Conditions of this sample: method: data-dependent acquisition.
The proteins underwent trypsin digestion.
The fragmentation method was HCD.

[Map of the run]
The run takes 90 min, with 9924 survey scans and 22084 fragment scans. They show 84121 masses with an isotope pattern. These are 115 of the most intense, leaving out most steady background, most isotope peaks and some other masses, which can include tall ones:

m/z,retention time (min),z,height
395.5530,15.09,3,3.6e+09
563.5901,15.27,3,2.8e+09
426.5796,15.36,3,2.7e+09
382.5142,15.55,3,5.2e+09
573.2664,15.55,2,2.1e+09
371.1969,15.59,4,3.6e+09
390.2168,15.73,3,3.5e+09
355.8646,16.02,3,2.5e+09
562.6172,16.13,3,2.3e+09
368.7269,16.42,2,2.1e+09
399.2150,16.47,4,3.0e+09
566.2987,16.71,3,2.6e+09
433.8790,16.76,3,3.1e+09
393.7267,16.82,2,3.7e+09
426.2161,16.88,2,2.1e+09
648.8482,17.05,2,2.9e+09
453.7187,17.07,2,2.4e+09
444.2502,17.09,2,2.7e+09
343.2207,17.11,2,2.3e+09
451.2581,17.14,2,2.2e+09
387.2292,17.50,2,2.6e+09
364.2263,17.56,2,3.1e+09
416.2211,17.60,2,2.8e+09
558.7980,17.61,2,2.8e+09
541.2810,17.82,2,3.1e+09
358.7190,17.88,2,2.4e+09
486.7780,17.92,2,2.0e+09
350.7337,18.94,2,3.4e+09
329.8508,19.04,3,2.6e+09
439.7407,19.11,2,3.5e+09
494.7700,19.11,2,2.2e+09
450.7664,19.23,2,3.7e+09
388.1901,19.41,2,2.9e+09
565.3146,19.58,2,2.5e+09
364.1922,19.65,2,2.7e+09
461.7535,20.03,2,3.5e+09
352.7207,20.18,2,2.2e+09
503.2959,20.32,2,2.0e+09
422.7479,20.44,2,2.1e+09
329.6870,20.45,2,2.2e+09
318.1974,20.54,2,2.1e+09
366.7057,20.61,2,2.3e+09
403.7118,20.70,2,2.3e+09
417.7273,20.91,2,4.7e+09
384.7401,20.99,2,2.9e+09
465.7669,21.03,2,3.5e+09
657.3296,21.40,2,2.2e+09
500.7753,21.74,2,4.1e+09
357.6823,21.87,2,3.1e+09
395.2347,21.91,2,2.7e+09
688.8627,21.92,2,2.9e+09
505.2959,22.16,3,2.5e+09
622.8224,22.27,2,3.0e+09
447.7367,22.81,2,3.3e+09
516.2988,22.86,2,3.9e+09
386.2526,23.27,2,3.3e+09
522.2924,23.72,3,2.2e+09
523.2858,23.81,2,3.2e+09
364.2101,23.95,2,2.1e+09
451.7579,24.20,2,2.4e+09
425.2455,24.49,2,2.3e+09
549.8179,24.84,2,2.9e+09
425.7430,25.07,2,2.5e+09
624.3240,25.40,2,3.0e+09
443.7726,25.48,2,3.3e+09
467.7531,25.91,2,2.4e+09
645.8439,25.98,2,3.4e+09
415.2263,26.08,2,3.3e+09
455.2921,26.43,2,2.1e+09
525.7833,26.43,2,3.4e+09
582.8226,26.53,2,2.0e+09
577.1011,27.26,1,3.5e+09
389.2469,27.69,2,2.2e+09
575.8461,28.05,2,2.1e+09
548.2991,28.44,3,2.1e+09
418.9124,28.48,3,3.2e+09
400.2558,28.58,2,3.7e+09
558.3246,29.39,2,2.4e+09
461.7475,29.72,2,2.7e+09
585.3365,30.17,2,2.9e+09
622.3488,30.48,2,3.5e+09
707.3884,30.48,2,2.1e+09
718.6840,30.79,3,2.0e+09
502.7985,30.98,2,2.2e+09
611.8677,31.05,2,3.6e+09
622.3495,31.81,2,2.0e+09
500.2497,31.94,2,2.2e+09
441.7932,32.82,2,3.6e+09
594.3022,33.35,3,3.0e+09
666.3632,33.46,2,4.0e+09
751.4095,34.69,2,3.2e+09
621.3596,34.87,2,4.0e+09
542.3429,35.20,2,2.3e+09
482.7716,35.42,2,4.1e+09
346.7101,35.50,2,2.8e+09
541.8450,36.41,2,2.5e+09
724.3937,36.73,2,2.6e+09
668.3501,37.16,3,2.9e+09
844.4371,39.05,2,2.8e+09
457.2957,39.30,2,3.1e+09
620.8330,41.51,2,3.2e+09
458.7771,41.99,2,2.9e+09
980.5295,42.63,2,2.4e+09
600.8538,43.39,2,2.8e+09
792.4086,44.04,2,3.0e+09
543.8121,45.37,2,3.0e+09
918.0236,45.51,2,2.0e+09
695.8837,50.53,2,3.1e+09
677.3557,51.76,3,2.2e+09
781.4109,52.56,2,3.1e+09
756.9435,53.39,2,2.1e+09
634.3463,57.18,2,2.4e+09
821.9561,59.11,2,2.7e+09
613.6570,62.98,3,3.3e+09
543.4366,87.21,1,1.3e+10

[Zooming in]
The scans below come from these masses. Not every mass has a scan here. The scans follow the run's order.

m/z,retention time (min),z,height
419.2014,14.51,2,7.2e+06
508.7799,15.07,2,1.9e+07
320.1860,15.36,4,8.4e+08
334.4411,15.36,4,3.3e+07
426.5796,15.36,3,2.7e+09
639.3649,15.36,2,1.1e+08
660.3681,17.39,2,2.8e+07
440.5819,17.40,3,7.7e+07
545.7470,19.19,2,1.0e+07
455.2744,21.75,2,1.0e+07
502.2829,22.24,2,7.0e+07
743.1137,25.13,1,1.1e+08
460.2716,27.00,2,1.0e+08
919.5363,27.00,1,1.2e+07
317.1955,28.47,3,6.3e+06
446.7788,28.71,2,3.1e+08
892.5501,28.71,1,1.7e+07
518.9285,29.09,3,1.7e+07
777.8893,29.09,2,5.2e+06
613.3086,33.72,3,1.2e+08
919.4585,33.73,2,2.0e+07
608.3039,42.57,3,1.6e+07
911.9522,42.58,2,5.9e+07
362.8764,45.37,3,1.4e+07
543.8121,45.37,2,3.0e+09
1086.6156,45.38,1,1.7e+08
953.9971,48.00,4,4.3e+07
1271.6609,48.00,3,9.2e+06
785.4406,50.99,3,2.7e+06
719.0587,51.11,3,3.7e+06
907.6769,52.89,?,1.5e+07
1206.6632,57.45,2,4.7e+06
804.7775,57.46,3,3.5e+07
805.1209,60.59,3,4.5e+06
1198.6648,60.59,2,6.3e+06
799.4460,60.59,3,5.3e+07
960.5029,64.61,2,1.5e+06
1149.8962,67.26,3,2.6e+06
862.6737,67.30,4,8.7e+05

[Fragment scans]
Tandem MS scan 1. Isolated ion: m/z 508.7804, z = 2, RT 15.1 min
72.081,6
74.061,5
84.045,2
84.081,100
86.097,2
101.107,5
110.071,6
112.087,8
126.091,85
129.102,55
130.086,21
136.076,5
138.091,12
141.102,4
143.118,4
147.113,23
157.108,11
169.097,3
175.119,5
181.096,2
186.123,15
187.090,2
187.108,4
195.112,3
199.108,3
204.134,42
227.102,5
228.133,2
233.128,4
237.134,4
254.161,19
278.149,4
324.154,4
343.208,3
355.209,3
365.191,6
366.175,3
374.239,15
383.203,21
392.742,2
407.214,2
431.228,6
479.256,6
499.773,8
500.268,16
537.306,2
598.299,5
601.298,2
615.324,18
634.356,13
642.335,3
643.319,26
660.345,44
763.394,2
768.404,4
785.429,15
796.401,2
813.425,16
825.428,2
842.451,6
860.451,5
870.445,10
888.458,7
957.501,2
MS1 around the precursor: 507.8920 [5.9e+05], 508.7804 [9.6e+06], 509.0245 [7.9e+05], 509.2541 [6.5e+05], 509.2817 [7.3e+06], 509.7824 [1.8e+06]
Candidates, best first:
* RPEPYK[+42.0106]GK (high, 90%)
Assigned peaks: y1 (147.113), y2 (204.134), y3 (374.239), y4 (537.306), y5 (634.356), y6 (763.394), y7 (860.451), b2 (254.161), b3 (383.203), b5 (643.319), b6 (813.425), b6²⁺ (407.214), b7 (870.445), y1-H2O (129.102), y1-NH3 (130.086), y2-H2O (186.123), y2-NH3 (187.108), b2-NH3 (237.134), b3-H2O (365.191), b3-NH3 (366.175), b6-NH3 (796.401), a3 (355.209), a5 (615.324), a6 (785.429), a7 (842.451), p-H2O²⁺ (499.773), p-NH3²⁺ (500.268), internal-PEP (324.154), internal-PYK[+42.0106] (431.228), imm. E-H2O (84.045), imm. K-NH3 (84.081), imm. K (101.107), imm. R-NH3 (112.087), imm. K(ac)-NH3 (126.091), imm. Y (136.076), imm. K(ac) (143.118)

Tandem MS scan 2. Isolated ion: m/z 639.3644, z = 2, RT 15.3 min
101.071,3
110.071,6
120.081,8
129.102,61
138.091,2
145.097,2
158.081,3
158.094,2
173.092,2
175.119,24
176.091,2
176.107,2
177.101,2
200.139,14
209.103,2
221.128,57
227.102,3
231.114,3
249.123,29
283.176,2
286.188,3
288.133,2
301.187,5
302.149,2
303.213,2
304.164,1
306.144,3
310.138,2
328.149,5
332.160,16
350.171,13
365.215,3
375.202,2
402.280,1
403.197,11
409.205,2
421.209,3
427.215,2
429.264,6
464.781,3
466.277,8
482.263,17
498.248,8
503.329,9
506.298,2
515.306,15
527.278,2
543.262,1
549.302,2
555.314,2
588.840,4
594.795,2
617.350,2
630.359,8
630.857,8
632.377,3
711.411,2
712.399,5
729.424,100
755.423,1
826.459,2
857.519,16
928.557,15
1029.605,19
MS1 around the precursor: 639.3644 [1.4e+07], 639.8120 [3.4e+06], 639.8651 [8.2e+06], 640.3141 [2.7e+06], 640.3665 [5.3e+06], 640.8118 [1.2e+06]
Candidates, best first:
* TFTAKPETVKR (very high, 99%)
Assigned peaks: y1 (175.119), y2 (303.213), y3 (402.280), y4 (503.329), y5 (632.377), y6 (729.424), y6²⁺ (365.215), y7 (857.519), y7²⁺ (429.264), y8 (928.557), y8²⁺ (464.781), y9 (1029.605), y9²⁺ (515.306), y10²⁺ (588.840), b2 (249.123), b3 (350.171), b4 (421.209), b5 (549.302), y1-NH3 (158.094), y2-NH3 (286.188), y6-H2O (711.411), y6-NH3 (712.399), y9-H2O²⁺ (506.298), b2-H2O (231.114), b3-H2O (332.160), b4-H2O (403.197), a2 (221.128), p-H2O²⁺ (630.359), internal-TA-CO (145.097), internal-TA (173.092), internal-AK (200.139), internal-PE (227.102), internal-TAK-H2O (283.176), internal-TAK (301.187), internal-PET-H2O (310.138), internal-PET (328.149), internal-PETV (427.215), internal-PETVK (555.314), imm. F (120.081), p-H2O²⁺ iso1 (630.857)

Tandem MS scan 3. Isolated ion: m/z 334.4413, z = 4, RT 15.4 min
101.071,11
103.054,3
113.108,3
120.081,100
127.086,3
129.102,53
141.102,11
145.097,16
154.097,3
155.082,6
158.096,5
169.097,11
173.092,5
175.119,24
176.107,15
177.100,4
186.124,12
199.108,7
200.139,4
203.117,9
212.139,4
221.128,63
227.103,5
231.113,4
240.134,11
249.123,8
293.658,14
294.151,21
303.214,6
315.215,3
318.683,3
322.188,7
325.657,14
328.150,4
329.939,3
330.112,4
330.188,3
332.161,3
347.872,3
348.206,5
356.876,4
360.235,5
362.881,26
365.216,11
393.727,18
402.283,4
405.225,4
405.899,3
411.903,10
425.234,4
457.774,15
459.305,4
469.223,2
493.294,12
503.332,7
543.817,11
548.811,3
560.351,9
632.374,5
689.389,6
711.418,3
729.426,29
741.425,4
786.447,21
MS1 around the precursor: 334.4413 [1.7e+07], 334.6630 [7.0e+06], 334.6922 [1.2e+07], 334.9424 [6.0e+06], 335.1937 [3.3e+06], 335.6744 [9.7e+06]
Relative to scan 2, the neutral mass is about 57.02 Da heavier. The peaks in common include scan 2's b2, y1, y2, y3, y4, y5, y6 and y6²⁺. Shifted by that mass, divided by the ion's charge: scan 2's y7²⁺ to 457.774, y8²⁺ to 493.294, y9²⁺ to 543.817.
Candidates, best first:
* TFTAK[+57.0215]PETVKR (low, 50%)
* TFTAKPETVK[+57.0215]R (very low, 15%)
* TFTAKPE[+57.0215]TVKR (very low, 10%)
* none of these (very low, 25%)
Positional isomers that this scan does not fully resolve.
Assigned peaks, assuming the first: y1 (175.119), y2 (303.214), y3 (402.283), y4 (503.332), y5 (632.374), y6 (729.426), y6²⁺ (365.216), y7²⁺ (457.774), y8²⁺ (493.294), y9²⁺ (543.817), y9³⁺ (362.881), y10³⁺ (411.903), b2 (249.123), y6-H2O (711.418), b2-H2O (231.113), b3-H2O (332.161), a2 (221.128), p-H2O⁴⁺ (329.939), p-NH3⁴⁺ (330.188), internal-TA-CO (145.097), internal-TA-H2O (155.082), internal-TA (173.092), internal-PE-CO (199.108), internal-PE (227.103), internal-PET (328.150), imm. F (120.081)

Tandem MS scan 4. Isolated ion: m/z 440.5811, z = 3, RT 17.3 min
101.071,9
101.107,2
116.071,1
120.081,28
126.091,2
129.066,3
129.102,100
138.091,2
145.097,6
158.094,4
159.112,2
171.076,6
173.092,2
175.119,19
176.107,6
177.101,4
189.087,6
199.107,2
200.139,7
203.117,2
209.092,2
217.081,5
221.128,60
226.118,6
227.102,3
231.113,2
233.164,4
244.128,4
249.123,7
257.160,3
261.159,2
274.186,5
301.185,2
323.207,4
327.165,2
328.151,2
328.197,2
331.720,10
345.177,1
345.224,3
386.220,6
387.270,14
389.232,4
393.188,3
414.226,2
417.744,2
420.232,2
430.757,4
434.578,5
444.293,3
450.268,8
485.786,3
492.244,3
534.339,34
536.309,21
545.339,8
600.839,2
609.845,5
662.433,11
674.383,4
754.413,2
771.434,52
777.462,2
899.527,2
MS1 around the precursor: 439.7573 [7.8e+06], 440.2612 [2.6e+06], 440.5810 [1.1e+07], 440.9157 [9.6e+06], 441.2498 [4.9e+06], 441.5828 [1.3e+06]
Compared with scan 2, the neutral mass is about 42.01 Da heavier. The peaks in common include scan 2's b2 and y1. Shifted by that mass: that scan's y2 to 345.224, y3 to 444.293, y4 to 545.339, y5 to 674.383, y6 to 771.434.
Candidates, best first:
* TFTAKPETVK[+42.0106]R (high, 90%)
Assigned peaks: y1 (175.119), y2 (345.224), y3 (444.293), y4 (545.339), y5 (674.383), y6 (771.434), y6²⁺ (386.220), y7 (899.527), y7²⁺ (450.268), y8²⁺ (485.786), y9²⁺ (536.309), y10²⁺ (609.845), b2 (249.123), y1-NH3 (158.094), y2-NH3 (328.197), y6-NH3 (754.413), y10-H2O²⁺ (600.839), b2-H2O (231.113), a2 (221.128), p-H2O³⁺ (434.578), internal-TA-CO (145.097), internal-TA (173.092), internal-PE-CO (199.107), internal-AK (200.139), internal-PE-H2O (209.092), internal-PE (227.102), internal-TAK (301.185), internal-PET (328.151), imm. K (101.107), imm. F (120.081), imm. K(ac)-NH3 (126.091)

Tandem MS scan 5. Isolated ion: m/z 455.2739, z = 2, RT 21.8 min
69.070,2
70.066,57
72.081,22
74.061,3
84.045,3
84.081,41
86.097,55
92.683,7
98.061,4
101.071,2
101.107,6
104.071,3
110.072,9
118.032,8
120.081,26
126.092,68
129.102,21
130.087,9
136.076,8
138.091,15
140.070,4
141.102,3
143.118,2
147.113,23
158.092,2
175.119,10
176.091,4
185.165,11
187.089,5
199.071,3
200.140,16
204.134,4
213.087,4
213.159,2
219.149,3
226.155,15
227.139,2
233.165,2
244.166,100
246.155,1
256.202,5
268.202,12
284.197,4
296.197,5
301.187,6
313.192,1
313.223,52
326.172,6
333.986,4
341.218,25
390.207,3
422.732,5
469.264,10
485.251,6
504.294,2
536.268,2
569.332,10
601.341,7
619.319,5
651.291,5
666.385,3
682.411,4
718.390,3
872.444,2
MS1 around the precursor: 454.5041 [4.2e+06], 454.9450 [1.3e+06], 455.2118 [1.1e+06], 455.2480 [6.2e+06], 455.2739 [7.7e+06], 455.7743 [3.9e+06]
Candidates, best first:
* IVQPIDPK (high, 85%)
* none of these (very low, 15%)
Assigned peaks: y1 (147.113), y2 (244.166), y5 (569.332), b2 (213.159), b3 (341.218), b6 (666.385), y1-H2O (129.102), y1-NH3 (130.087), y2-H2O (226.155), y2-NH3 (227.139), a2 (185.165), a3 (313.223), internal-DP (213.087), internal-PID (326.172), imm. P (70.066), imm. V (72.081), imm. Q-NH3 (84.045), imm. K-NH3 (84.081), imm. L/I (86.097), imm. Q (101.071), imm. K (101.107)

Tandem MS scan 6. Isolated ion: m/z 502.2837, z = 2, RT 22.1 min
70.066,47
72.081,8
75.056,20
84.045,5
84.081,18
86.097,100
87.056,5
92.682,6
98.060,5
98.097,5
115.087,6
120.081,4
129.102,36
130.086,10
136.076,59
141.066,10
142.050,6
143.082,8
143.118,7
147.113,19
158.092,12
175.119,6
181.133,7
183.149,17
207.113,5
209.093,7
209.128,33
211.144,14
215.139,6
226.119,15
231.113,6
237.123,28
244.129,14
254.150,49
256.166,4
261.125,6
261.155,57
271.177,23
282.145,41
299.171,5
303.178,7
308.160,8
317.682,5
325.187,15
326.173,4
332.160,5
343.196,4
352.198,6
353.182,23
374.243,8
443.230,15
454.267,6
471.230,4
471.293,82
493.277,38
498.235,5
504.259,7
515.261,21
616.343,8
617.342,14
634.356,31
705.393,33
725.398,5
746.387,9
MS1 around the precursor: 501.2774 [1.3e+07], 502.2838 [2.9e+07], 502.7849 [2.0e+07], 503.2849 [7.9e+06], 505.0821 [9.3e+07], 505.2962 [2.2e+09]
Candidates, best first: no peptide assigned

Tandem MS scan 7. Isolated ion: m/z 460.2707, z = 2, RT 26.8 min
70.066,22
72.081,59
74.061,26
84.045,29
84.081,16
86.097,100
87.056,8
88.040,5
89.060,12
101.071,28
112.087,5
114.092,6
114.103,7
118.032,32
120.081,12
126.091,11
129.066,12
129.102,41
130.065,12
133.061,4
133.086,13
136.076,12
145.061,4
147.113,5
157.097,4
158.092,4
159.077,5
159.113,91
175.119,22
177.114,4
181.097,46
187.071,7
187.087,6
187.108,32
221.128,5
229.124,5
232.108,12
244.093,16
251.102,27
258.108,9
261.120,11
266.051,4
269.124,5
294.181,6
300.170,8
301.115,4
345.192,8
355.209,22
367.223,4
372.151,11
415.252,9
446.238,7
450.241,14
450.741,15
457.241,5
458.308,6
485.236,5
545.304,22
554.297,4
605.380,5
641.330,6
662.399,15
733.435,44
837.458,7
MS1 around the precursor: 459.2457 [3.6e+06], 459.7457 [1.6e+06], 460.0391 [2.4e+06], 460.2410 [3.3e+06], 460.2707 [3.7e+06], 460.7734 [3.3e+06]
Candidates, best first:
* SVAGFK[+42.0106]IR (high, 90%)
Assigned peaks: y1 (175.119), y3 (458.308), y4 (605.380), y5 (662.399), y6 (733.435), y6²⁺ (367.223), b2 (187.108), y1-NH3 (158.092), a2 (159.113), internal-AGFK[+42.0106] (446.238), imm. V (72.081), imm. L/I (86.097), imm. R-NH3 (112.087), imm. F (120.081), imm. K(ac)-NH3 (126.091)

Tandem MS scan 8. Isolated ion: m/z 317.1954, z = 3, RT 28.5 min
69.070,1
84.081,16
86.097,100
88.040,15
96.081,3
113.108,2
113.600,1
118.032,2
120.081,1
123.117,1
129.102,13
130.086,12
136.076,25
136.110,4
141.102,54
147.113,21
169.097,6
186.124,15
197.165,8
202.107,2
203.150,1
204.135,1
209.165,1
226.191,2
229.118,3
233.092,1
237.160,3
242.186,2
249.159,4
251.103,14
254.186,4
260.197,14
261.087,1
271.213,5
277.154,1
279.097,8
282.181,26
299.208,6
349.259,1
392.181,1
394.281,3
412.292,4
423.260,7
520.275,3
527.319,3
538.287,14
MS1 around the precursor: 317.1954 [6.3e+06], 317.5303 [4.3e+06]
Candidates, best first:
* [+57.0215]-KLLDYLK (moderate, 70%)
* K[+57.0215]LLDYLK (very low, 20%)
Positional isomers that this scan does not fully resolve.
Assigned peaks, assuming the first: y1 (147.113), y2 (260.197), y3 (423.260), y4 (538.287), b1 (186.124), b2 (299.208), b3 (412.292), b4 (527.319), y1-H2O (129.102), y1-NH3 (130.086), y2-H2O (242.186), y4-H2O (520.275), b2-NH3 (282.181), b2-H2O²⁺ (141.102), b3-H2O (394.281), a2 (271.213), internal-LD (229.118), internal-YL-CO (249.159), internal-DY-CO (251.103), internal-YL (277.154), internal-DY (279.097), internal-LDY (392.181), imm. K-NH3 (84.081), imm. L/I (86.097), imm. D (88.040), imm. Y (136.076)

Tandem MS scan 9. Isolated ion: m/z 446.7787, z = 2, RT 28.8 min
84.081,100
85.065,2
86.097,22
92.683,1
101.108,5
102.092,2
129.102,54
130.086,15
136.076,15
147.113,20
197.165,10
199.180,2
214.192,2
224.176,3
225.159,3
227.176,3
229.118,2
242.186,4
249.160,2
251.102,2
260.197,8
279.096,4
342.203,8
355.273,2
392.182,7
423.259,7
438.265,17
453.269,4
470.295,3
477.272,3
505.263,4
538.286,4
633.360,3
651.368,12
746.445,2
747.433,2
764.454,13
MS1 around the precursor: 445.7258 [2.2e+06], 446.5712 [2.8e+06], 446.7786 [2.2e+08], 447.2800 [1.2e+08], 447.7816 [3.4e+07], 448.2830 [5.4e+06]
Candidates, best first:
* KLLDYLK (very high, 99%)
Assigned peaks: y1 (147.113), y2 (260.197), y3 (423.259), y4 (538.286), y5 (651.368), y6 (764.454), b2 (242.186), b3 (355.273), b4 (470.295), b5 (633.360), b6 (746.445), y1-H2O (129.102), y1-NH3 (130.086), y6-NH3 (747.433), b2-H2O (224.176), b2-NH3 (225.159), b4-NH3 (453.269), a1 (101.108), a2 (214.192), p-NH3²⁺ (438.265), internal-LL-CO (199.180), internal-LL (227.176), internal-LD (229.118), internal-DY-CO (251.102), internal-DY (279.096), internal-LLD (342.203), internal-LDY (392.182), internal-LLDY (505.263), imm. K-NH3 (84.081), imm. L/I (86.097), imm. Y (136.076)

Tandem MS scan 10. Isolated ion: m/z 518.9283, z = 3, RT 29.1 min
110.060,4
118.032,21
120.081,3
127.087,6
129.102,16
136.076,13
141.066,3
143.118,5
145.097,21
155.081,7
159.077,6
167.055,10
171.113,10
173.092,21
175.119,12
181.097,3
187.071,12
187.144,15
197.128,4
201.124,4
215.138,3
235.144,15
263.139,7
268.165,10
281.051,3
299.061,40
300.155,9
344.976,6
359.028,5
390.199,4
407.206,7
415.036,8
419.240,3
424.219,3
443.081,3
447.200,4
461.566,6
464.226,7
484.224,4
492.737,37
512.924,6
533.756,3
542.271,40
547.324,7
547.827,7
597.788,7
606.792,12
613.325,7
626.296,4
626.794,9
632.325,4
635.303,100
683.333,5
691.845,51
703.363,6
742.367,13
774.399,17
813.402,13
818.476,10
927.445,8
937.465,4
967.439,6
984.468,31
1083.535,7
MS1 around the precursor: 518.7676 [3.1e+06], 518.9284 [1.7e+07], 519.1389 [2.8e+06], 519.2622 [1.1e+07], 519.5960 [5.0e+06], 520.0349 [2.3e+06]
Candidates, best first:
* ATLGEVGNAEH[+57.0215]MLR (moderate, 70%)
* ATLGEVGNAEHM[+57.0215]LR (very low, 5%)
* none of these (very low, 25%)
Positional isomers that this scan does not fully resolve.
Assigned peaks, assuming the first: y1 (175.119), y3 (419.240), y4 (613.325), y6²⁺ (407.206), y7 (927.445), y7²⁺ (464.226), y8 (984.468), y8²⁺ (492.737), y9 (1083.535), y9²⁺ (542.271), y10²⁺ (606.792), y11²⁺ (635.303), y12²⁺ (691.845), y12³⁺ (461.566), b2 (173.092), b8 (742.367), b9 (813.402), y8-NH3 (967.439), y8-NH3²⁺ (484.224), y9-NH3²⁺ (533.756), y10-H2O²⁺ (597.788), y11-H2O²⁺ (626.296), y11-NH3²⁺ (626.794), y12-NH3²⁺ (683.333), b2-H2O (155.081), b3-H2O (268.165), a2 (145.097), p-H2O³⁺ (512.924), internal-LG-CO (143.118), internal-GE-CO (159.077), internal-LG (171.113), internal-GE (187.071), internal-TL-CO (187.144), internal-TL-H2O (197.128), internal-TL (215.138), internal-LGE (300.155)

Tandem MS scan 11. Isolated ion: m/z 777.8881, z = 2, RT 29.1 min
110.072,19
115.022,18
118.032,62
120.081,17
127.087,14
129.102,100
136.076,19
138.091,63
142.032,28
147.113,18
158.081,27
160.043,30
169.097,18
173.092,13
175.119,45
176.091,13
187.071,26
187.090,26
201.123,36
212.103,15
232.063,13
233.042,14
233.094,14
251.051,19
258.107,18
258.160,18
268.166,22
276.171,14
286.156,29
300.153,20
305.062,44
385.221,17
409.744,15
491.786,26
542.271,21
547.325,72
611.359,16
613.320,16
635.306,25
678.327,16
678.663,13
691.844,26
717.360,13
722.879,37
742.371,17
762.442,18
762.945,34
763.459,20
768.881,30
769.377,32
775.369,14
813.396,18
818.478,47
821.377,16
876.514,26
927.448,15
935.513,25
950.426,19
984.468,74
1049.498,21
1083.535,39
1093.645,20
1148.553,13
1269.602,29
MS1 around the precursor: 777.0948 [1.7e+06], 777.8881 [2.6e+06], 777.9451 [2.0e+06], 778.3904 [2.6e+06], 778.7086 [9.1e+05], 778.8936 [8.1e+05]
Candidates, best first:
* ATLGEVGNAEH[+57.0215]MLR (low, 55%)
* ATLGEVGNAEHM[+57.0215]LR (very low, 15%)
* none of these (very low, 30%)
Positional isomers that this scan does not fully resolve.
Assigned peaks, assuming the first: y1 (175.119), y4 (613.320), y7 (927.448), y8 (984.468), y9 (1083.535), y9²⁺ (542.271), y11 (1269.602), y11²⁺ (635.306), y12²⁺ (691.844), b2 (173.092), b8 (742.371), b3-H2O (268.166), p-H2O²⁺ (768.881), p-NH3²⁺ (769.377), internal-LGE (300.153), imm. H (110.072)

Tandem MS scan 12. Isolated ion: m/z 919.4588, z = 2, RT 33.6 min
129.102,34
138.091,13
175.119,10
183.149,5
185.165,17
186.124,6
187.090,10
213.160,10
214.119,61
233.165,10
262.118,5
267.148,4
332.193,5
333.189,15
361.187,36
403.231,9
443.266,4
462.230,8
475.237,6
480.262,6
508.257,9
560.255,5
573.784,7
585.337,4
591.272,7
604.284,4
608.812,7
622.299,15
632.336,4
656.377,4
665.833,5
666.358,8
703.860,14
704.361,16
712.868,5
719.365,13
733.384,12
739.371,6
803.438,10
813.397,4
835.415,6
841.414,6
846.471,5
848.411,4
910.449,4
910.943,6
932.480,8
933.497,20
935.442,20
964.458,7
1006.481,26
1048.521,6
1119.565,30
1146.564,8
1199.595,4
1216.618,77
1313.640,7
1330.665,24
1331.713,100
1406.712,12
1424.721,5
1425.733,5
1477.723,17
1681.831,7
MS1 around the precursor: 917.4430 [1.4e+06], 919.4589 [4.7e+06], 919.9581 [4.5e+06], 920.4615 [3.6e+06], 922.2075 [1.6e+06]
Candidates, best first:
* [+57.0215]-VGFFNPIASEKEEGTR (high, 90%)
Assigned peaks: y1 (175.119), y3 (333.189), y4 (462.230), y5 (591.272), y7 (848.411), y8 (935.442), y9 (1006.481), y11 (1216.618), y11²⁺ (608.812), y12 (1330.665), y12²⁺ (665.833), y13 (1477.723), y13²⁺ (739.371), y15 (1681.831), y15²⁺ (841.414), b2 (214.119), b3 (361.187), b4 (508.257), b5 (622.299), y11-NH3 (1199.595), y12-NH3 (1313.640), b5-H2O (604.284), a1 (129.102), a2 (186.124), a4 (480.262), p-H2O²⁺ (910.449), p-NH3²⁺ (910.943), internal-FN (262.118)

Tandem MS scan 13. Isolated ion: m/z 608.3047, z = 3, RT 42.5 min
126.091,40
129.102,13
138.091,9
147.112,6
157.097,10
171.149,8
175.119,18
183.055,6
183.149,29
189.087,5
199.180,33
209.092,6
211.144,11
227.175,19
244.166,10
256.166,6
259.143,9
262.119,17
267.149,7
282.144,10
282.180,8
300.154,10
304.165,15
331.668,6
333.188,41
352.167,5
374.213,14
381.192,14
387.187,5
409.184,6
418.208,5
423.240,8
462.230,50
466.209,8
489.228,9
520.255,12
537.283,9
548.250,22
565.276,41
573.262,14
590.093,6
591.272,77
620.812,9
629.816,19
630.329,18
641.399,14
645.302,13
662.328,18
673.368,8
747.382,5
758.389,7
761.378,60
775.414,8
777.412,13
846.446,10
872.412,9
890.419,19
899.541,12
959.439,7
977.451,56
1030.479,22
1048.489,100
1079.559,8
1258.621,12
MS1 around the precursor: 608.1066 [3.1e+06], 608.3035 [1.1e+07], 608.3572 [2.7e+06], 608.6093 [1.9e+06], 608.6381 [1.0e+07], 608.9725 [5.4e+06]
Relative to scan 12, the neutral mass is about 15.01 Da lighter. Recurring here: scan 12's y1, y3, y4 and y5.
Candidates, best first:
* VGFFNPIASEK[+42.0106]EEGTR (high, 90%)
Assigned peaks: y1 (175.119), y3 (333.188), y4 (462.230), y5 (591.272), y6 (761.378), y6²⁺ (381.192), y7 (890.419), y8 (977.451), y8²⁺ (489.228), y9 (1048.489), y11 (1258.621), y11²⁺ (629.816), b2 (157.097), b3 (304.165), b5 (565.276), b6 (662.328), b7 (775.414), b8 (846.446), y2-NH3 (259.143), y5-H2O (573.262), y7-H2O (872.412), y8-H2O (959.439), y9-H2O (1030.479), y11-H2O²⁺ (620.812), b5-NH3 (548.250), b6-NH3 (645.302), b7-NH3 (758.389), a2 (129.102), a5 (537.283), internal-PI-CO (183.149), internal-PI (211.144), internal-FN (262.119), internal-EK[+42.0106]-H2O (282.144), internal-PIA (282.180), internal-EK[+42.0106] (300.154), internal-GFF (352.167), internal-SEK[+42.0106] (387.187), internal-FFN (409.184), internal-GFFN (466.209), imm. K(ac)-NH3 (126.091)

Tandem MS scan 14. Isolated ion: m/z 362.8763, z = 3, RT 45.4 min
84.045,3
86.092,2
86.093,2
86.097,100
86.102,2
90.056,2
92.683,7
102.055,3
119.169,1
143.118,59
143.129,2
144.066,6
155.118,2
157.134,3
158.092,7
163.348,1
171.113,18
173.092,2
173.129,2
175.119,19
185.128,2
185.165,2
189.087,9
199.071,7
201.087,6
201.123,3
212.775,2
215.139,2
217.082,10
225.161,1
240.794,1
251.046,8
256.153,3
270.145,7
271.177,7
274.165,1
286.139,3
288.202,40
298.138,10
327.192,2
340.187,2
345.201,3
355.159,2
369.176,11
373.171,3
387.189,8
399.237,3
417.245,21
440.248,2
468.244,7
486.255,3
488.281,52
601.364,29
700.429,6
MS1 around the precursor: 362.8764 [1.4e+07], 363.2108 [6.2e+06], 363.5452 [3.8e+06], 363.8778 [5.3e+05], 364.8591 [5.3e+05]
Candidates, best first:
* GIDTVLAELR (very high, 99%)
Assigned peaks: y1 (175.119), y2 (288.202), y3 (417.245), y4 (488.281), y5 (601.364), y6 (700.429), b2 (171.113), b3 (286.139), b4 (387.189), b5 (486.255), y1-NH3 (158.092), y2-NH3 (271.177), y3-H2O (399.237), b4-H2O (369.176), b5-H2O (468.244), a2 (143.118), internal-LA-CO (157.134), internal-AE-CO (173.092), internal-TV-CO (173.129), internal-LA (185.128), internal-DT-CO (189.087), internal-DT-H2O (199.071), internal-AE (201.087), internal-TV (201.123), internal-DT (217.082), imm. E-H2O (84.045), imm. L/I (86.097), imm. E (102.055)

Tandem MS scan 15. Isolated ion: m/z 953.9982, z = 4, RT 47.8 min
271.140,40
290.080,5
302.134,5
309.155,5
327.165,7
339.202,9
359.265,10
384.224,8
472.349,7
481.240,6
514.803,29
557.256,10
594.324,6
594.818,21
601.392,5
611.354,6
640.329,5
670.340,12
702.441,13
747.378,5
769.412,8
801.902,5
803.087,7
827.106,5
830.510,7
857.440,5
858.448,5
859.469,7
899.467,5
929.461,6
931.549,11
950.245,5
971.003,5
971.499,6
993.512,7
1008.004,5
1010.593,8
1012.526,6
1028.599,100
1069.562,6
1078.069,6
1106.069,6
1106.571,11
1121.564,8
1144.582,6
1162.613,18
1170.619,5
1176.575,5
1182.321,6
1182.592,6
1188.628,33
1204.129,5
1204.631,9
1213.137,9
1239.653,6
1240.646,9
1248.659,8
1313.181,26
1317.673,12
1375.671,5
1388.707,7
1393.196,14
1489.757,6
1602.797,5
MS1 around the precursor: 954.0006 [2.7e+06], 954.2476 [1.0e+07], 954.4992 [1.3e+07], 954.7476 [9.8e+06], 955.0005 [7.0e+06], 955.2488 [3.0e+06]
Candidates, best first:
* GNVINLSLGFSHPVDH[+57.0215]QLPAGITAEC[+57.0215]PTQTEIVLK (low, 45%)
* GNVINLSLGFSHPVD[+57.0215]HQLPAGITAEC[+57.0215]PTQTEIVLK (very low, 15%)
* GNVINLSLGFSH[+57.0215]PVDHQLPAGITAEC[+57.0215]PTQTEIVLK (very low, 15%)
* none of these (very low, 25%)
Positional isomers that this scan does not fully resolve.
Assigned peaks, assuming the first: y3 (359.265), y4 (472.349), y5 (601.392), y6 (702.441), y8 (931.549), y9 (1028.599), y9²⁺ (514.803), y10 (1188.628), y10²⁺ (594.818), y11 (1317.673), y12 (1388.707), y13 (1489.757), b3 (271.140), b4 (384.224), b6 (611.354), b12 (1239.653), b18²⁺ (993.512), b21²⁺ (1106.069), b22²⁺ (1162.613), b23²⁺ (1213.137), b24²⁺ (1248.659), b25²⁺ (1313.181), b26²⁺ (1393.196), y9-H2O (1010.593), y10-H2O (1170.619), y16-NH3²⁺ (857.440), b5-NH3 (481.240), b6-NH3 (594.324), b23-H2O²⁺ (1204.129), b23-NH3²⁺ (1204.631), internal-EC[+57.0215] (290.080), internal-TAE (302.134), internal-PTQ-H2O (309.155), internal-PTQ (327.165), internal-QLP (339.202), internal-PTQTE (557.256), internal-PTQTEI (670.340), internal-PVDH[+57.0215]QL (747.378), b21²⁺ iso1 (1106.571), b12 iso1 (1240.646)

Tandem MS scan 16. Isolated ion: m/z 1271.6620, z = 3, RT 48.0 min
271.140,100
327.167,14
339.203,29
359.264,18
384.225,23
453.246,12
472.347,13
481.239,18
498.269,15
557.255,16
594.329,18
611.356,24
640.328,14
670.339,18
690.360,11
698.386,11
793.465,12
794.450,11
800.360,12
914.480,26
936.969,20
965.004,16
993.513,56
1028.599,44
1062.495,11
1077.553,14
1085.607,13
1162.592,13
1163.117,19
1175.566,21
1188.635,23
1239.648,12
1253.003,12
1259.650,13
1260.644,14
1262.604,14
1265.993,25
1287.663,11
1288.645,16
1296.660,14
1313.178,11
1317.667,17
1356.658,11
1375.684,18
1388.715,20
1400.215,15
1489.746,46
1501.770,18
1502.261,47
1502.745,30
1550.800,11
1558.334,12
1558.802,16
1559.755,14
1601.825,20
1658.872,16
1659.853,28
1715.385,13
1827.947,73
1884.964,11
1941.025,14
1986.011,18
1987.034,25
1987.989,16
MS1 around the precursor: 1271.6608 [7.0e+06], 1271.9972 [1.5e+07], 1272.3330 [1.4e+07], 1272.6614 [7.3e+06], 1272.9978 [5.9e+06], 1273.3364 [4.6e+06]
Candidates, best first:
* GNVINLSLGFSHPVDH[+57.0215]QLPAGITAEC[+57.0215]PTQTEIVLK (moderate, 70%)
* none of these (very low, 30%)
Assigned peaks: y3 (359.264), y4 (472.347), y9 (1028.599), y10 (1188.635), y11 (1317.667), y12 (1388.715), y13 (1489.746), y15 (1659.853), y17 (1827.947), y17²⁺ (914.480), y18 (1941.025), y23²⁺ (1287.663), y27²⁺ (1501.770), y29²⁺ (1601.825), y31²⁺ (1715.385), b3 (271.140), b4 (384.225), b5 (498.269), b6 (611.356), b7 (698.386), b12 (1239.648), b15 (1550.800), b17²⁺ (936.969), b18 (1986.011), b18²⁺ (993.513), b20²⁺ (1077.553), b22²⁺ (1162.592), b25²⁺ (1313.178), b5-NH3 (481.239), b6-NH3 (594.329), b8-H2O (793.465), b8-NH3 (794.450), p-NH3³⁺ (1265.993), internal-PTQ (327.167), internal-QLP (339.203), internal-PTQTE (557.255), internal-PTQTEI (670.339), y27²⁺ iso1 (1502.261)

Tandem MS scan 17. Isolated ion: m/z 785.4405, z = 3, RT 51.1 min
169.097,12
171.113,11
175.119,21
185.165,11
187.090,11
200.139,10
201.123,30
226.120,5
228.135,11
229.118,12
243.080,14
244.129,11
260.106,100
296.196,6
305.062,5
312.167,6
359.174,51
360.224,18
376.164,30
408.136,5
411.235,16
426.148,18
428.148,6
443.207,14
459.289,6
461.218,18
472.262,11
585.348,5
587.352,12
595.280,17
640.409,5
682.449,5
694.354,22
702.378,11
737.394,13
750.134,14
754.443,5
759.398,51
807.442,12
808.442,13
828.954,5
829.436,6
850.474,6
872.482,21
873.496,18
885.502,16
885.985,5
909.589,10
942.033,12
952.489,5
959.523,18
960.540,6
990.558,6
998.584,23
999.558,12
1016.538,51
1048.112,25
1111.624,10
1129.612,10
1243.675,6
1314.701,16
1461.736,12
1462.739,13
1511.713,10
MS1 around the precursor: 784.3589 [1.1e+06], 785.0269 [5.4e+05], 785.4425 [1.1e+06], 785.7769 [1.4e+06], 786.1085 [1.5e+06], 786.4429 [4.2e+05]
Candidates, best first:
* MQVILLDKVANLGSLGDQVNVK (very high, 99%)
Assigned peaks: y3 (360.224), y4 (459.289), y5 (587.352), y6 (702.378), y7 (759.398), y8 (872.482), y9 (959.523), y10 (1016.538), y11 (1129.612), y12 (1243.675), y13 (1314.701), y16²⁺ (828.954), y17²⁺ (885.502), y18²⁺ (942.033), y19²⁺ (998.584), y20²⁺ (1048.112), b2 (260.106), b3 (359.174), b4 (472.262), b5 (585.348), y11-H2O (1111.624), b2-NH3 (243.080), internal-VA (171.113), internal-QV-CO (200.139), internal-SL (201.123), internal-QV (228.135), internal-LD (229.118), internal-DK (244.129)

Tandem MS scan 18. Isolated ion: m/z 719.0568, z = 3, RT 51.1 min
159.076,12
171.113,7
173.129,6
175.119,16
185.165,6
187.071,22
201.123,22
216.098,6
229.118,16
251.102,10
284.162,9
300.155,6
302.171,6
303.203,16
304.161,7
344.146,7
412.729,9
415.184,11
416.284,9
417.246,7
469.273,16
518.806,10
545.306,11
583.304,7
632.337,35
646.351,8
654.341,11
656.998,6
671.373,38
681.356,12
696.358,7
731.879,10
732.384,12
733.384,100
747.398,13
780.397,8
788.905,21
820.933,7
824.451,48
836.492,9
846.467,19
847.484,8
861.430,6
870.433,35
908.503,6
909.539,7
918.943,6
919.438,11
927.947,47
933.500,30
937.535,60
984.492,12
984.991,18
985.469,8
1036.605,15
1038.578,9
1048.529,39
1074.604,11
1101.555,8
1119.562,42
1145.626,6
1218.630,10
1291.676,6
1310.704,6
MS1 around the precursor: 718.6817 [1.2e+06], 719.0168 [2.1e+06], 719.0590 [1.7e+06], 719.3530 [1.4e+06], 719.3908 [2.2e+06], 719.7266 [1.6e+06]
Candidates, best first:
* KPELDAK[+42.0106]LVADSITSQLER (high, 90%)
Assigned peaks: y1 (175.119), y2 (304.161), y3 (417.246), y4 (545.306), y5 (632.337), y6 (733.384), y7 (846.467), y8 (933.500), y9 (1048.529), y10 (1119.562), y11 (1218.630), b5 (583.304), b6 (654.341), b7 (824.451), b7²⁺ (412.729), b8 (937.535), b8²⁺ (469.273), b9 (1036.605), b9²⁺ (518.806), y10-H2O (1101.555), b12-H2O (1291.676), b12-H2O²⁺ (646.351), a8 (909.539), internal-DA-CO (159.076), internal-VA (171.113), internal-SI-CO (173.129), internal-DA (187.071), internal-SI (201.123), internal-SQ (216.098), internal-LD (229.118), internal-SIT-H2O (284.162), internal-LDA (300.155), internal-SIT (302.171), internal-PELDAK[+42.0106] (696.358)

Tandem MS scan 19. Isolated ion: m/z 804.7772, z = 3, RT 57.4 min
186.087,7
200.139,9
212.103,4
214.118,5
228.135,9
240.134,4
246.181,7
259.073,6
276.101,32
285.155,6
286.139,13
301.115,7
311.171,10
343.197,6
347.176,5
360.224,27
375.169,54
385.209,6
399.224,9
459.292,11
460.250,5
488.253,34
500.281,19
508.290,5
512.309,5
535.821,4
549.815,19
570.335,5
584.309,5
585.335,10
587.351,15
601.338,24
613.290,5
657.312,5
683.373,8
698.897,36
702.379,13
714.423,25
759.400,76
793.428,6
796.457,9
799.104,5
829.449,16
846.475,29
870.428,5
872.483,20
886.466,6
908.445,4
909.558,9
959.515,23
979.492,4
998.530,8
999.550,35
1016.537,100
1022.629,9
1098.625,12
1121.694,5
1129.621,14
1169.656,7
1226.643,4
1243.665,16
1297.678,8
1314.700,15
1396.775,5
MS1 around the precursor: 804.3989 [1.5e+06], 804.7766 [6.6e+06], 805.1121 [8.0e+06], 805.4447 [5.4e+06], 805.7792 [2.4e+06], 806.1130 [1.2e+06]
Relative to scan 17, the neutral mass is about 58.01 Da heavier. The peaks in common include that scan's y6, y7, y8, y9, y10, y11, y12 and y13.
Candidates, best first:
* M[+15.9949]QVILLDK[+42.0106]VANLGSLGDQVNVK (very high, 99%)
Assigned peaks: y2 (246.181), y3 (360.224), y4 (459.292), y5 (587.351), y6 (702.379), y7 (759.400), y8 (872.483), y9 (959.515), y10 (1016.537), y11 (1129.621), y12 (1243.665), y13 (1314.700), b2 (276.101), b3 (375.169), b4 (488.253), b5 (601.338), b6 (714.423), b7 (829.449), b8 (999.550), b8²⁺ (500.281), b9 (1098.625), b9²⁺ (549.815), b10 (1169.656), b10²⁺ (585.335), b12 (1396.775), b12²⁺ (698.897), y3-NH3 (343.197), y10-H2O (998.530), y12-NH3 (1226.643), y13-NH3 (1297.678), b2-CH4SO (212.103), b2-NH3 (259.073), b3-CH4SO (311.171), b5-NH3 (584.309), a3 (347.176), p-NH3³⁺ (799.104), internal-AN (186.087), internal-QV-CO (200.139), internal-VN (214.118), internal-QV (228.135), internal-VAN (285.155), internal-DK[+42.0106] (286.139), internal-GDQ (301.115), internal-DK[+42.0106]V (385.209), internal-LDK[+42.0106] (399.224), internal-LLDK[+42.0106] (512.309)

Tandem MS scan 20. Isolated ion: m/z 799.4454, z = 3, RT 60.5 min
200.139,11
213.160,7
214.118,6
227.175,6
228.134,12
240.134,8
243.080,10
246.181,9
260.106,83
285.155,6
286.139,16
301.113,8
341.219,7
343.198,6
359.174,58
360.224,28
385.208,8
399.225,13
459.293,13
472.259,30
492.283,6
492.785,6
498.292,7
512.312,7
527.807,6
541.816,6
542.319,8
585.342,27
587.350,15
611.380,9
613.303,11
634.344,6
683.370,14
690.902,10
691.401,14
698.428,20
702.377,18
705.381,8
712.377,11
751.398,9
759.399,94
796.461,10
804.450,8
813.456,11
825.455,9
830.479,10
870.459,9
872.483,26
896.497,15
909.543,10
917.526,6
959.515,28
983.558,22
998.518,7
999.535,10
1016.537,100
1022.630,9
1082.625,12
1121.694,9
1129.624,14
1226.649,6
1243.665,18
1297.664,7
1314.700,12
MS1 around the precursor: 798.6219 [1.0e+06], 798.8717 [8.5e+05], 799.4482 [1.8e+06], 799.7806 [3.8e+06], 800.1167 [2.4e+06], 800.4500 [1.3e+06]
Relative to scan 19, this peptide measures about 16.00 Da lighter. Shared peaks include scan 19's y6, y7, y8, y9, y10, y11, y12 and y13. Moved by the same mass: that scan's b2 to 260.106, b3 to 359.174, b4 to 472.259, b5 to 585.342, b6 to 698.428.
Candidates, best first:
* MQVILLDK[+42.0106]VANLGSLGDQVNVK (very high, 99%)
Assigned peaks: y2 (246.181), y3 (360.224), y4 (459.293), y5 (587.350), y6 (702.377), y7 (759.399), y8 (872.483), y9 (959.515), y10 (1016.537), y11 (1129.624), y12 (1243.665), y13 (1314.700), b2 (260.106), b3 (359.174), b4 (472.259), b5 (585.342), b6 (698.428), b7 (813.456), b8 (983.558), b8²⁺ (492.283), b9 (1082.625), b9²⁺ (541.816), b12²⁺ (690.902), y3-NH3 (343.198), y10-H2O (998.518), y13-NH3 (1297.664), b2-NH3 (243.080), internal-QV-CO (200.139), internal-VI (213.160), internal-VN (214.118), internal-IL (227.175), internal-QV (228.134), internal-VAN (285.155), internal-DK[+42.0106] (286.139), internal-GDQ (301.113), internal-QVI (341.219), internal-DK[+42.0106]V (385.208), internal-LDK[+42.0106] (399.225), internal-LDK[+42.0106]V (498.292), internal-LLDK[+42.0106] (512.312), b8²⁺ iso1 (492.785), b9²⁺ iso1 (542.319), b12²⁺ iso1 (691.401)

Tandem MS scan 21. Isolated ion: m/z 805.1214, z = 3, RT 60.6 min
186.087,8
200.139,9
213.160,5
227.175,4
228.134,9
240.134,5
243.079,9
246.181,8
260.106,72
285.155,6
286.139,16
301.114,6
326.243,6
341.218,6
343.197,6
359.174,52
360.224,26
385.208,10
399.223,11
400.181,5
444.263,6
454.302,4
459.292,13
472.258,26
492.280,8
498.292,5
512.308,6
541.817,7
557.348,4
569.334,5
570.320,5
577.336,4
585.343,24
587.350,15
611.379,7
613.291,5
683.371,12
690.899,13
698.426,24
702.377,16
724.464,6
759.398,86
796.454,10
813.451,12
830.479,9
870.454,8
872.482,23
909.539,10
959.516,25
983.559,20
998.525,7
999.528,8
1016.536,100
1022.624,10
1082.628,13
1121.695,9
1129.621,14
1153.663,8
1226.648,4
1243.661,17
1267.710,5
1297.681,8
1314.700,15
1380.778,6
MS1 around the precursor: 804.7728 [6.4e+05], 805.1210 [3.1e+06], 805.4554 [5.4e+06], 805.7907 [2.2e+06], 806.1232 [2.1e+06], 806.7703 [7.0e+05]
Candidates, best first:
* M[+15.9949]QVILLDK[+42.0106]VANLGSLGDQVNVK picked at isotope +1 (high, 85%)
* none of these (very low, 15%)
Assigned peaks: y2 (246.181), y3 (360.224), y4 (459.292), y5 (587.350), y6 (702.377), y7 (759.398), y8 (872.482), y9 (959.516), y10 (1016.536), y11 (1129.621), y12 (1243.661), y13 (1314.700), y3-NH3 (343.197), y5-NH3 (570.320), y10-H2O (998.525), y13-NH3 (1297.681), internal-AN (186.087), internal-QV-CO (200.139), internal-VI (213.160), internal-IL (227.175), internal-QV (228.134), internal-VAN (285.155), internal-DK[+42.0106] (286.139), internal-GDQ (301.114), internal-VIL (326.243), internal-QVI (341.218), internal-DK[+42.0106]V (385.208), internal-LDK[+42.0106] (399.223), internal-GDQV (400.181), internal-QVIL (454.302), internal-LDK[+42.0106]V (498.292), internal-LLDK[+42.0106] (512.308), y10-H2O iso1 (999.528)

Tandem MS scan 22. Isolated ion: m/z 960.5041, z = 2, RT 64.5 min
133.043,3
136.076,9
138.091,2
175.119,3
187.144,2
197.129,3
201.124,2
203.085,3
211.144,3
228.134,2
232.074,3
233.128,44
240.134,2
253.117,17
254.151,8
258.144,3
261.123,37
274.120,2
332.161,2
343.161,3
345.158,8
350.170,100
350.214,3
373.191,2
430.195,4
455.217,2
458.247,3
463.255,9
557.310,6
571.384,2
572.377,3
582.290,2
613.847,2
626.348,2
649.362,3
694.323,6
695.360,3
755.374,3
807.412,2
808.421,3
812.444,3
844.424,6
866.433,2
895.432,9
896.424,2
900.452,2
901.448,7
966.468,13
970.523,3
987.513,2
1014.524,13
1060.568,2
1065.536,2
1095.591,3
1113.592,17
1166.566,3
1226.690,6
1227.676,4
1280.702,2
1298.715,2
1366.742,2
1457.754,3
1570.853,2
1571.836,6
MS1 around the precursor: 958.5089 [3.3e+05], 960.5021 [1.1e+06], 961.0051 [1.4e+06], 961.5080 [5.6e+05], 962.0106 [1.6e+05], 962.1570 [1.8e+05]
Candidates, best first:
* AMVSK[+42.0106]GDLGLVIAC[+57.0215]LPYA (moderate, 75%)
* none of these (very low, 25%)
Assigned peaks: y2 (253.117), y3 (350.170), y4 (463.255), y6 (694.323), y7 (807.412), b2 (203.085), b8 (844.424), b9 (901.448), b10 (1014.524), b11 (1113.592), b11²⁺ (557.310), b12 (1226.690), b12²⁺ (613.847), b13²⁺ (649.362), b14 (1457.754), b15 (1570.853), y3-H2O (332.161), b11-H2O (1095.591), b13-NH3 (1280.702), internal-LP (211.144), internal-K[+42.0106]G (228.134), internal-AC[+57.0215] (232.074), internal-PY-CO (233.128), internal-SK[+42.0106]-H2O (240.134), internal-SK[+42.0106] (258.144), internal-PY (261.123), internal-C[+57.0215]L (274.120), internal-K[+42.0106]GD (343.161), internal-IAC[+57.0215] (345.158), internal-SK[+42.0106]GD (430.195), internal-IAC[+57.0215]L (458.247), imm. C(cam) (133.043), imm. Y (136.076)

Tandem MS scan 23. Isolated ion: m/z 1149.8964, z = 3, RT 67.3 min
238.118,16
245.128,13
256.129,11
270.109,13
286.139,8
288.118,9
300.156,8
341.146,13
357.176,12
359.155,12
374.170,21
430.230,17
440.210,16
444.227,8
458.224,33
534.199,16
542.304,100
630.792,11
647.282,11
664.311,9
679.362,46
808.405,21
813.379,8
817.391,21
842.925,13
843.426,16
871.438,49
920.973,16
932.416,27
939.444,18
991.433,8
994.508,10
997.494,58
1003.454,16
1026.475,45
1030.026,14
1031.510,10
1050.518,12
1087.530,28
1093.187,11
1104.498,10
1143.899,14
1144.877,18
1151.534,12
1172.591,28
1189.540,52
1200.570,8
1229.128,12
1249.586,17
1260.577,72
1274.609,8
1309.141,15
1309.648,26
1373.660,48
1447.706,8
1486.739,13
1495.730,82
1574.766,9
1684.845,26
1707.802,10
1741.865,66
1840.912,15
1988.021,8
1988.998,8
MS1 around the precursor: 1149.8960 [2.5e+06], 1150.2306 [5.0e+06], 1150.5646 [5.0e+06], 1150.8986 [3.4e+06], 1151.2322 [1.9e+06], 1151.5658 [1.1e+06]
Candidates, best first:
* AVEGTPFEC[+57.0215]LK[+42.0106]DAFVGPTLIAYSMEHPGAAAR (high, 90%)
Assigned peaks: y6 (542.304), y7 (679.362), y8 (808.405), y9 (939.444), y10 (1026.475), y11 (1189.540), y12 (1260.577), y12²⁺ (630.792), y13 (1373.660), y14 (1486.739), y16 (1684.845), y16²⁺ (842.925), y17 (1741.865), y17²⁺ (871.438), y18²⁺ (920.973), y19 (1988.021), y19²⁺ (994.508), y20²⁺ (1030.026), y21²⁺ (1087.530), y22²⁺ (1172.591), y23²⁺ (1229.128), y24²⁺ (1309.141), y27²⁺ (1495.730), y29²⁺ (1574.766), y30³⁺ (1093.187), b3 (300.156), b4 (357.176), b5 (458.224), b10 (1104.498), b11 (1274.609), b5-H2O (440.210), b8-H2O (813.379), a5 (430.230), p-H2O³⁺ (1143.899), internal-GTP-H2O (238.118), internal-PF (245.128), internal-GTP (256.129), internal-EGT-H2O (270.109), internal-K[+42.0106]D (286.139), internal-EGT (288.118), internal-PFE (374.170), internal-C[+57.0215]LK[+42.0106] (444.227), internal-PFEC[+57.0215] (534.199), internal-PFEC[+57.0215]L (647.282), internal-PFEC[+57.0215]LK[+42.0106] (817.391), y16²⁺ iso1 (843.426), y24²⁺ iso1 (1309.648)

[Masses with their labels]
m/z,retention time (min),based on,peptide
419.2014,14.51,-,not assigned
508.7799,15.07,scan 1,RPEPYK[+42.0106]GK
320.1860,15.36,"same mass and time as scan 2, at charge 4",TFTAKPETVKR
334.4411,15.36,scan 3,TFTAK[+57.0215]PETVKR (uncertain)
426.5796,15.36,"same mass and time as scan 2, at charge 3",TFTAKPETVKR
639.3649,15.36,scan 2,TFTAKPETVKR
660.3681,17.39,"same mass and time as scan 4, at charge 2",TFTAKPETVK[+42.0106]R
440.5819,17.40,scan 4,TFTAKPETVK[+42.0106]R
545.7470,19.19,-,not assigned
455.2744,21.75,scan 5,IVQPIDPK
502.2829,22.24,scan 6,not assigned
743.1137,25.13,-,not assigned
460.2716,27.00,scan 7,SVAGFK[+42.0106]IR
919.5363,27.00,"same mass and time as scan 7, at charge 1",SVAGFK[+42.0106]IR
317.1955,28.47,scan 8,[+57.0215]-KLLDYLK (site uncertain)
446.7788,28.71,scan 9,KLLDYLK
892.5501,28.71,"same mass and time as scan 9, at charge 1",KLLDYLK
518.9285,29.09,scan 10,ATLGEVGNAEH[+57.0215]MLR (uncertain)
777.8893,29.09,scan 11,ATLGEVGNAEH[+57.0215]MLR (uncertain)
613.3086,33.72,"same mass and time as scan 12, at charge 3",[+57.0215]-VGFFNPIASEKEEGTR
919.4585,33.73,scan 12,[+57.0215]-VGFFNPIASEKEEGTR
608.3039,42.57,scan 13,VGFFNPIASEK[+42.0106]EEGTR
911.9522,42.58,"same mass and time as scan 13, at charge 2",VGFFNPIASEK[+42.0106]EEGTR
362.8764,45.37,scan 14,GIDTVLAELR
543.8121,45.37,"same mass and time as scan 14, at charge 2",GIDTVLAELR
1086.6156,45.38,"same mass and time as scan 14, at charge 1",GIDTVLAELR
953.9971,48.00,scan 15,GNVINLSLGFSHPVDH[+57.0215]QLPAGITAEC[+57.0215]PTQTEIVLK (only a guess)
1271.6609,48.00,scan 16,GNVINLSLGFSHPVDH[+57.0215]QLPAGITAEC[+57.0215]PTQTEIVLK (uncertain)
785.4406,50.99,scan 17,MQVILLDKVANLGSLGDQVNVK
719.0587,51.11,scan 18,KPELDAK[+42.0106]LVADSITSQLER
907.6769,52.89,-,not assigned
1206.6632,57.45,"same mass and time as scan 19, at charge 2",M[+15.9949]QVILLDK[+42.0106]VANLGSLGDQVNVK
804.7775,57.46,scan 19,M[+15.9949]QVILLDK[+42.0106]VANLGSLGDQVNVK
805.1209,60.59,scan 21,M[+15.9949]QVILLDK[+42.0106]VANLGSLGDQVNVK picked at isotope +1
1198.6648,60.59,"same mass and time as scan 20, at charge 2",MQVILLDK[+42.0106]VANLGSLGDQVNVK
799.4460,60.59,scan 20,MQVILLDK[+42.0106]VANLGSLGDQVNVK
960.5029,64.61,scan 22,AMVSK[+42.0106]GDLGLVIAC[+57.0215]LPYA (uncertain)
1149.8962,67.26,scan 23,AVEGTPFEC[+57.0215]LK[+42.0106]DAFVGPTLIAYSMEHPGAAAR
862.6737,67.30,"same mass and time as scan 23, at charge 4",AVEGTPFEC[+57.0215]LK[+42.0106]DAFVGPTLIAYSMEHPGAAAR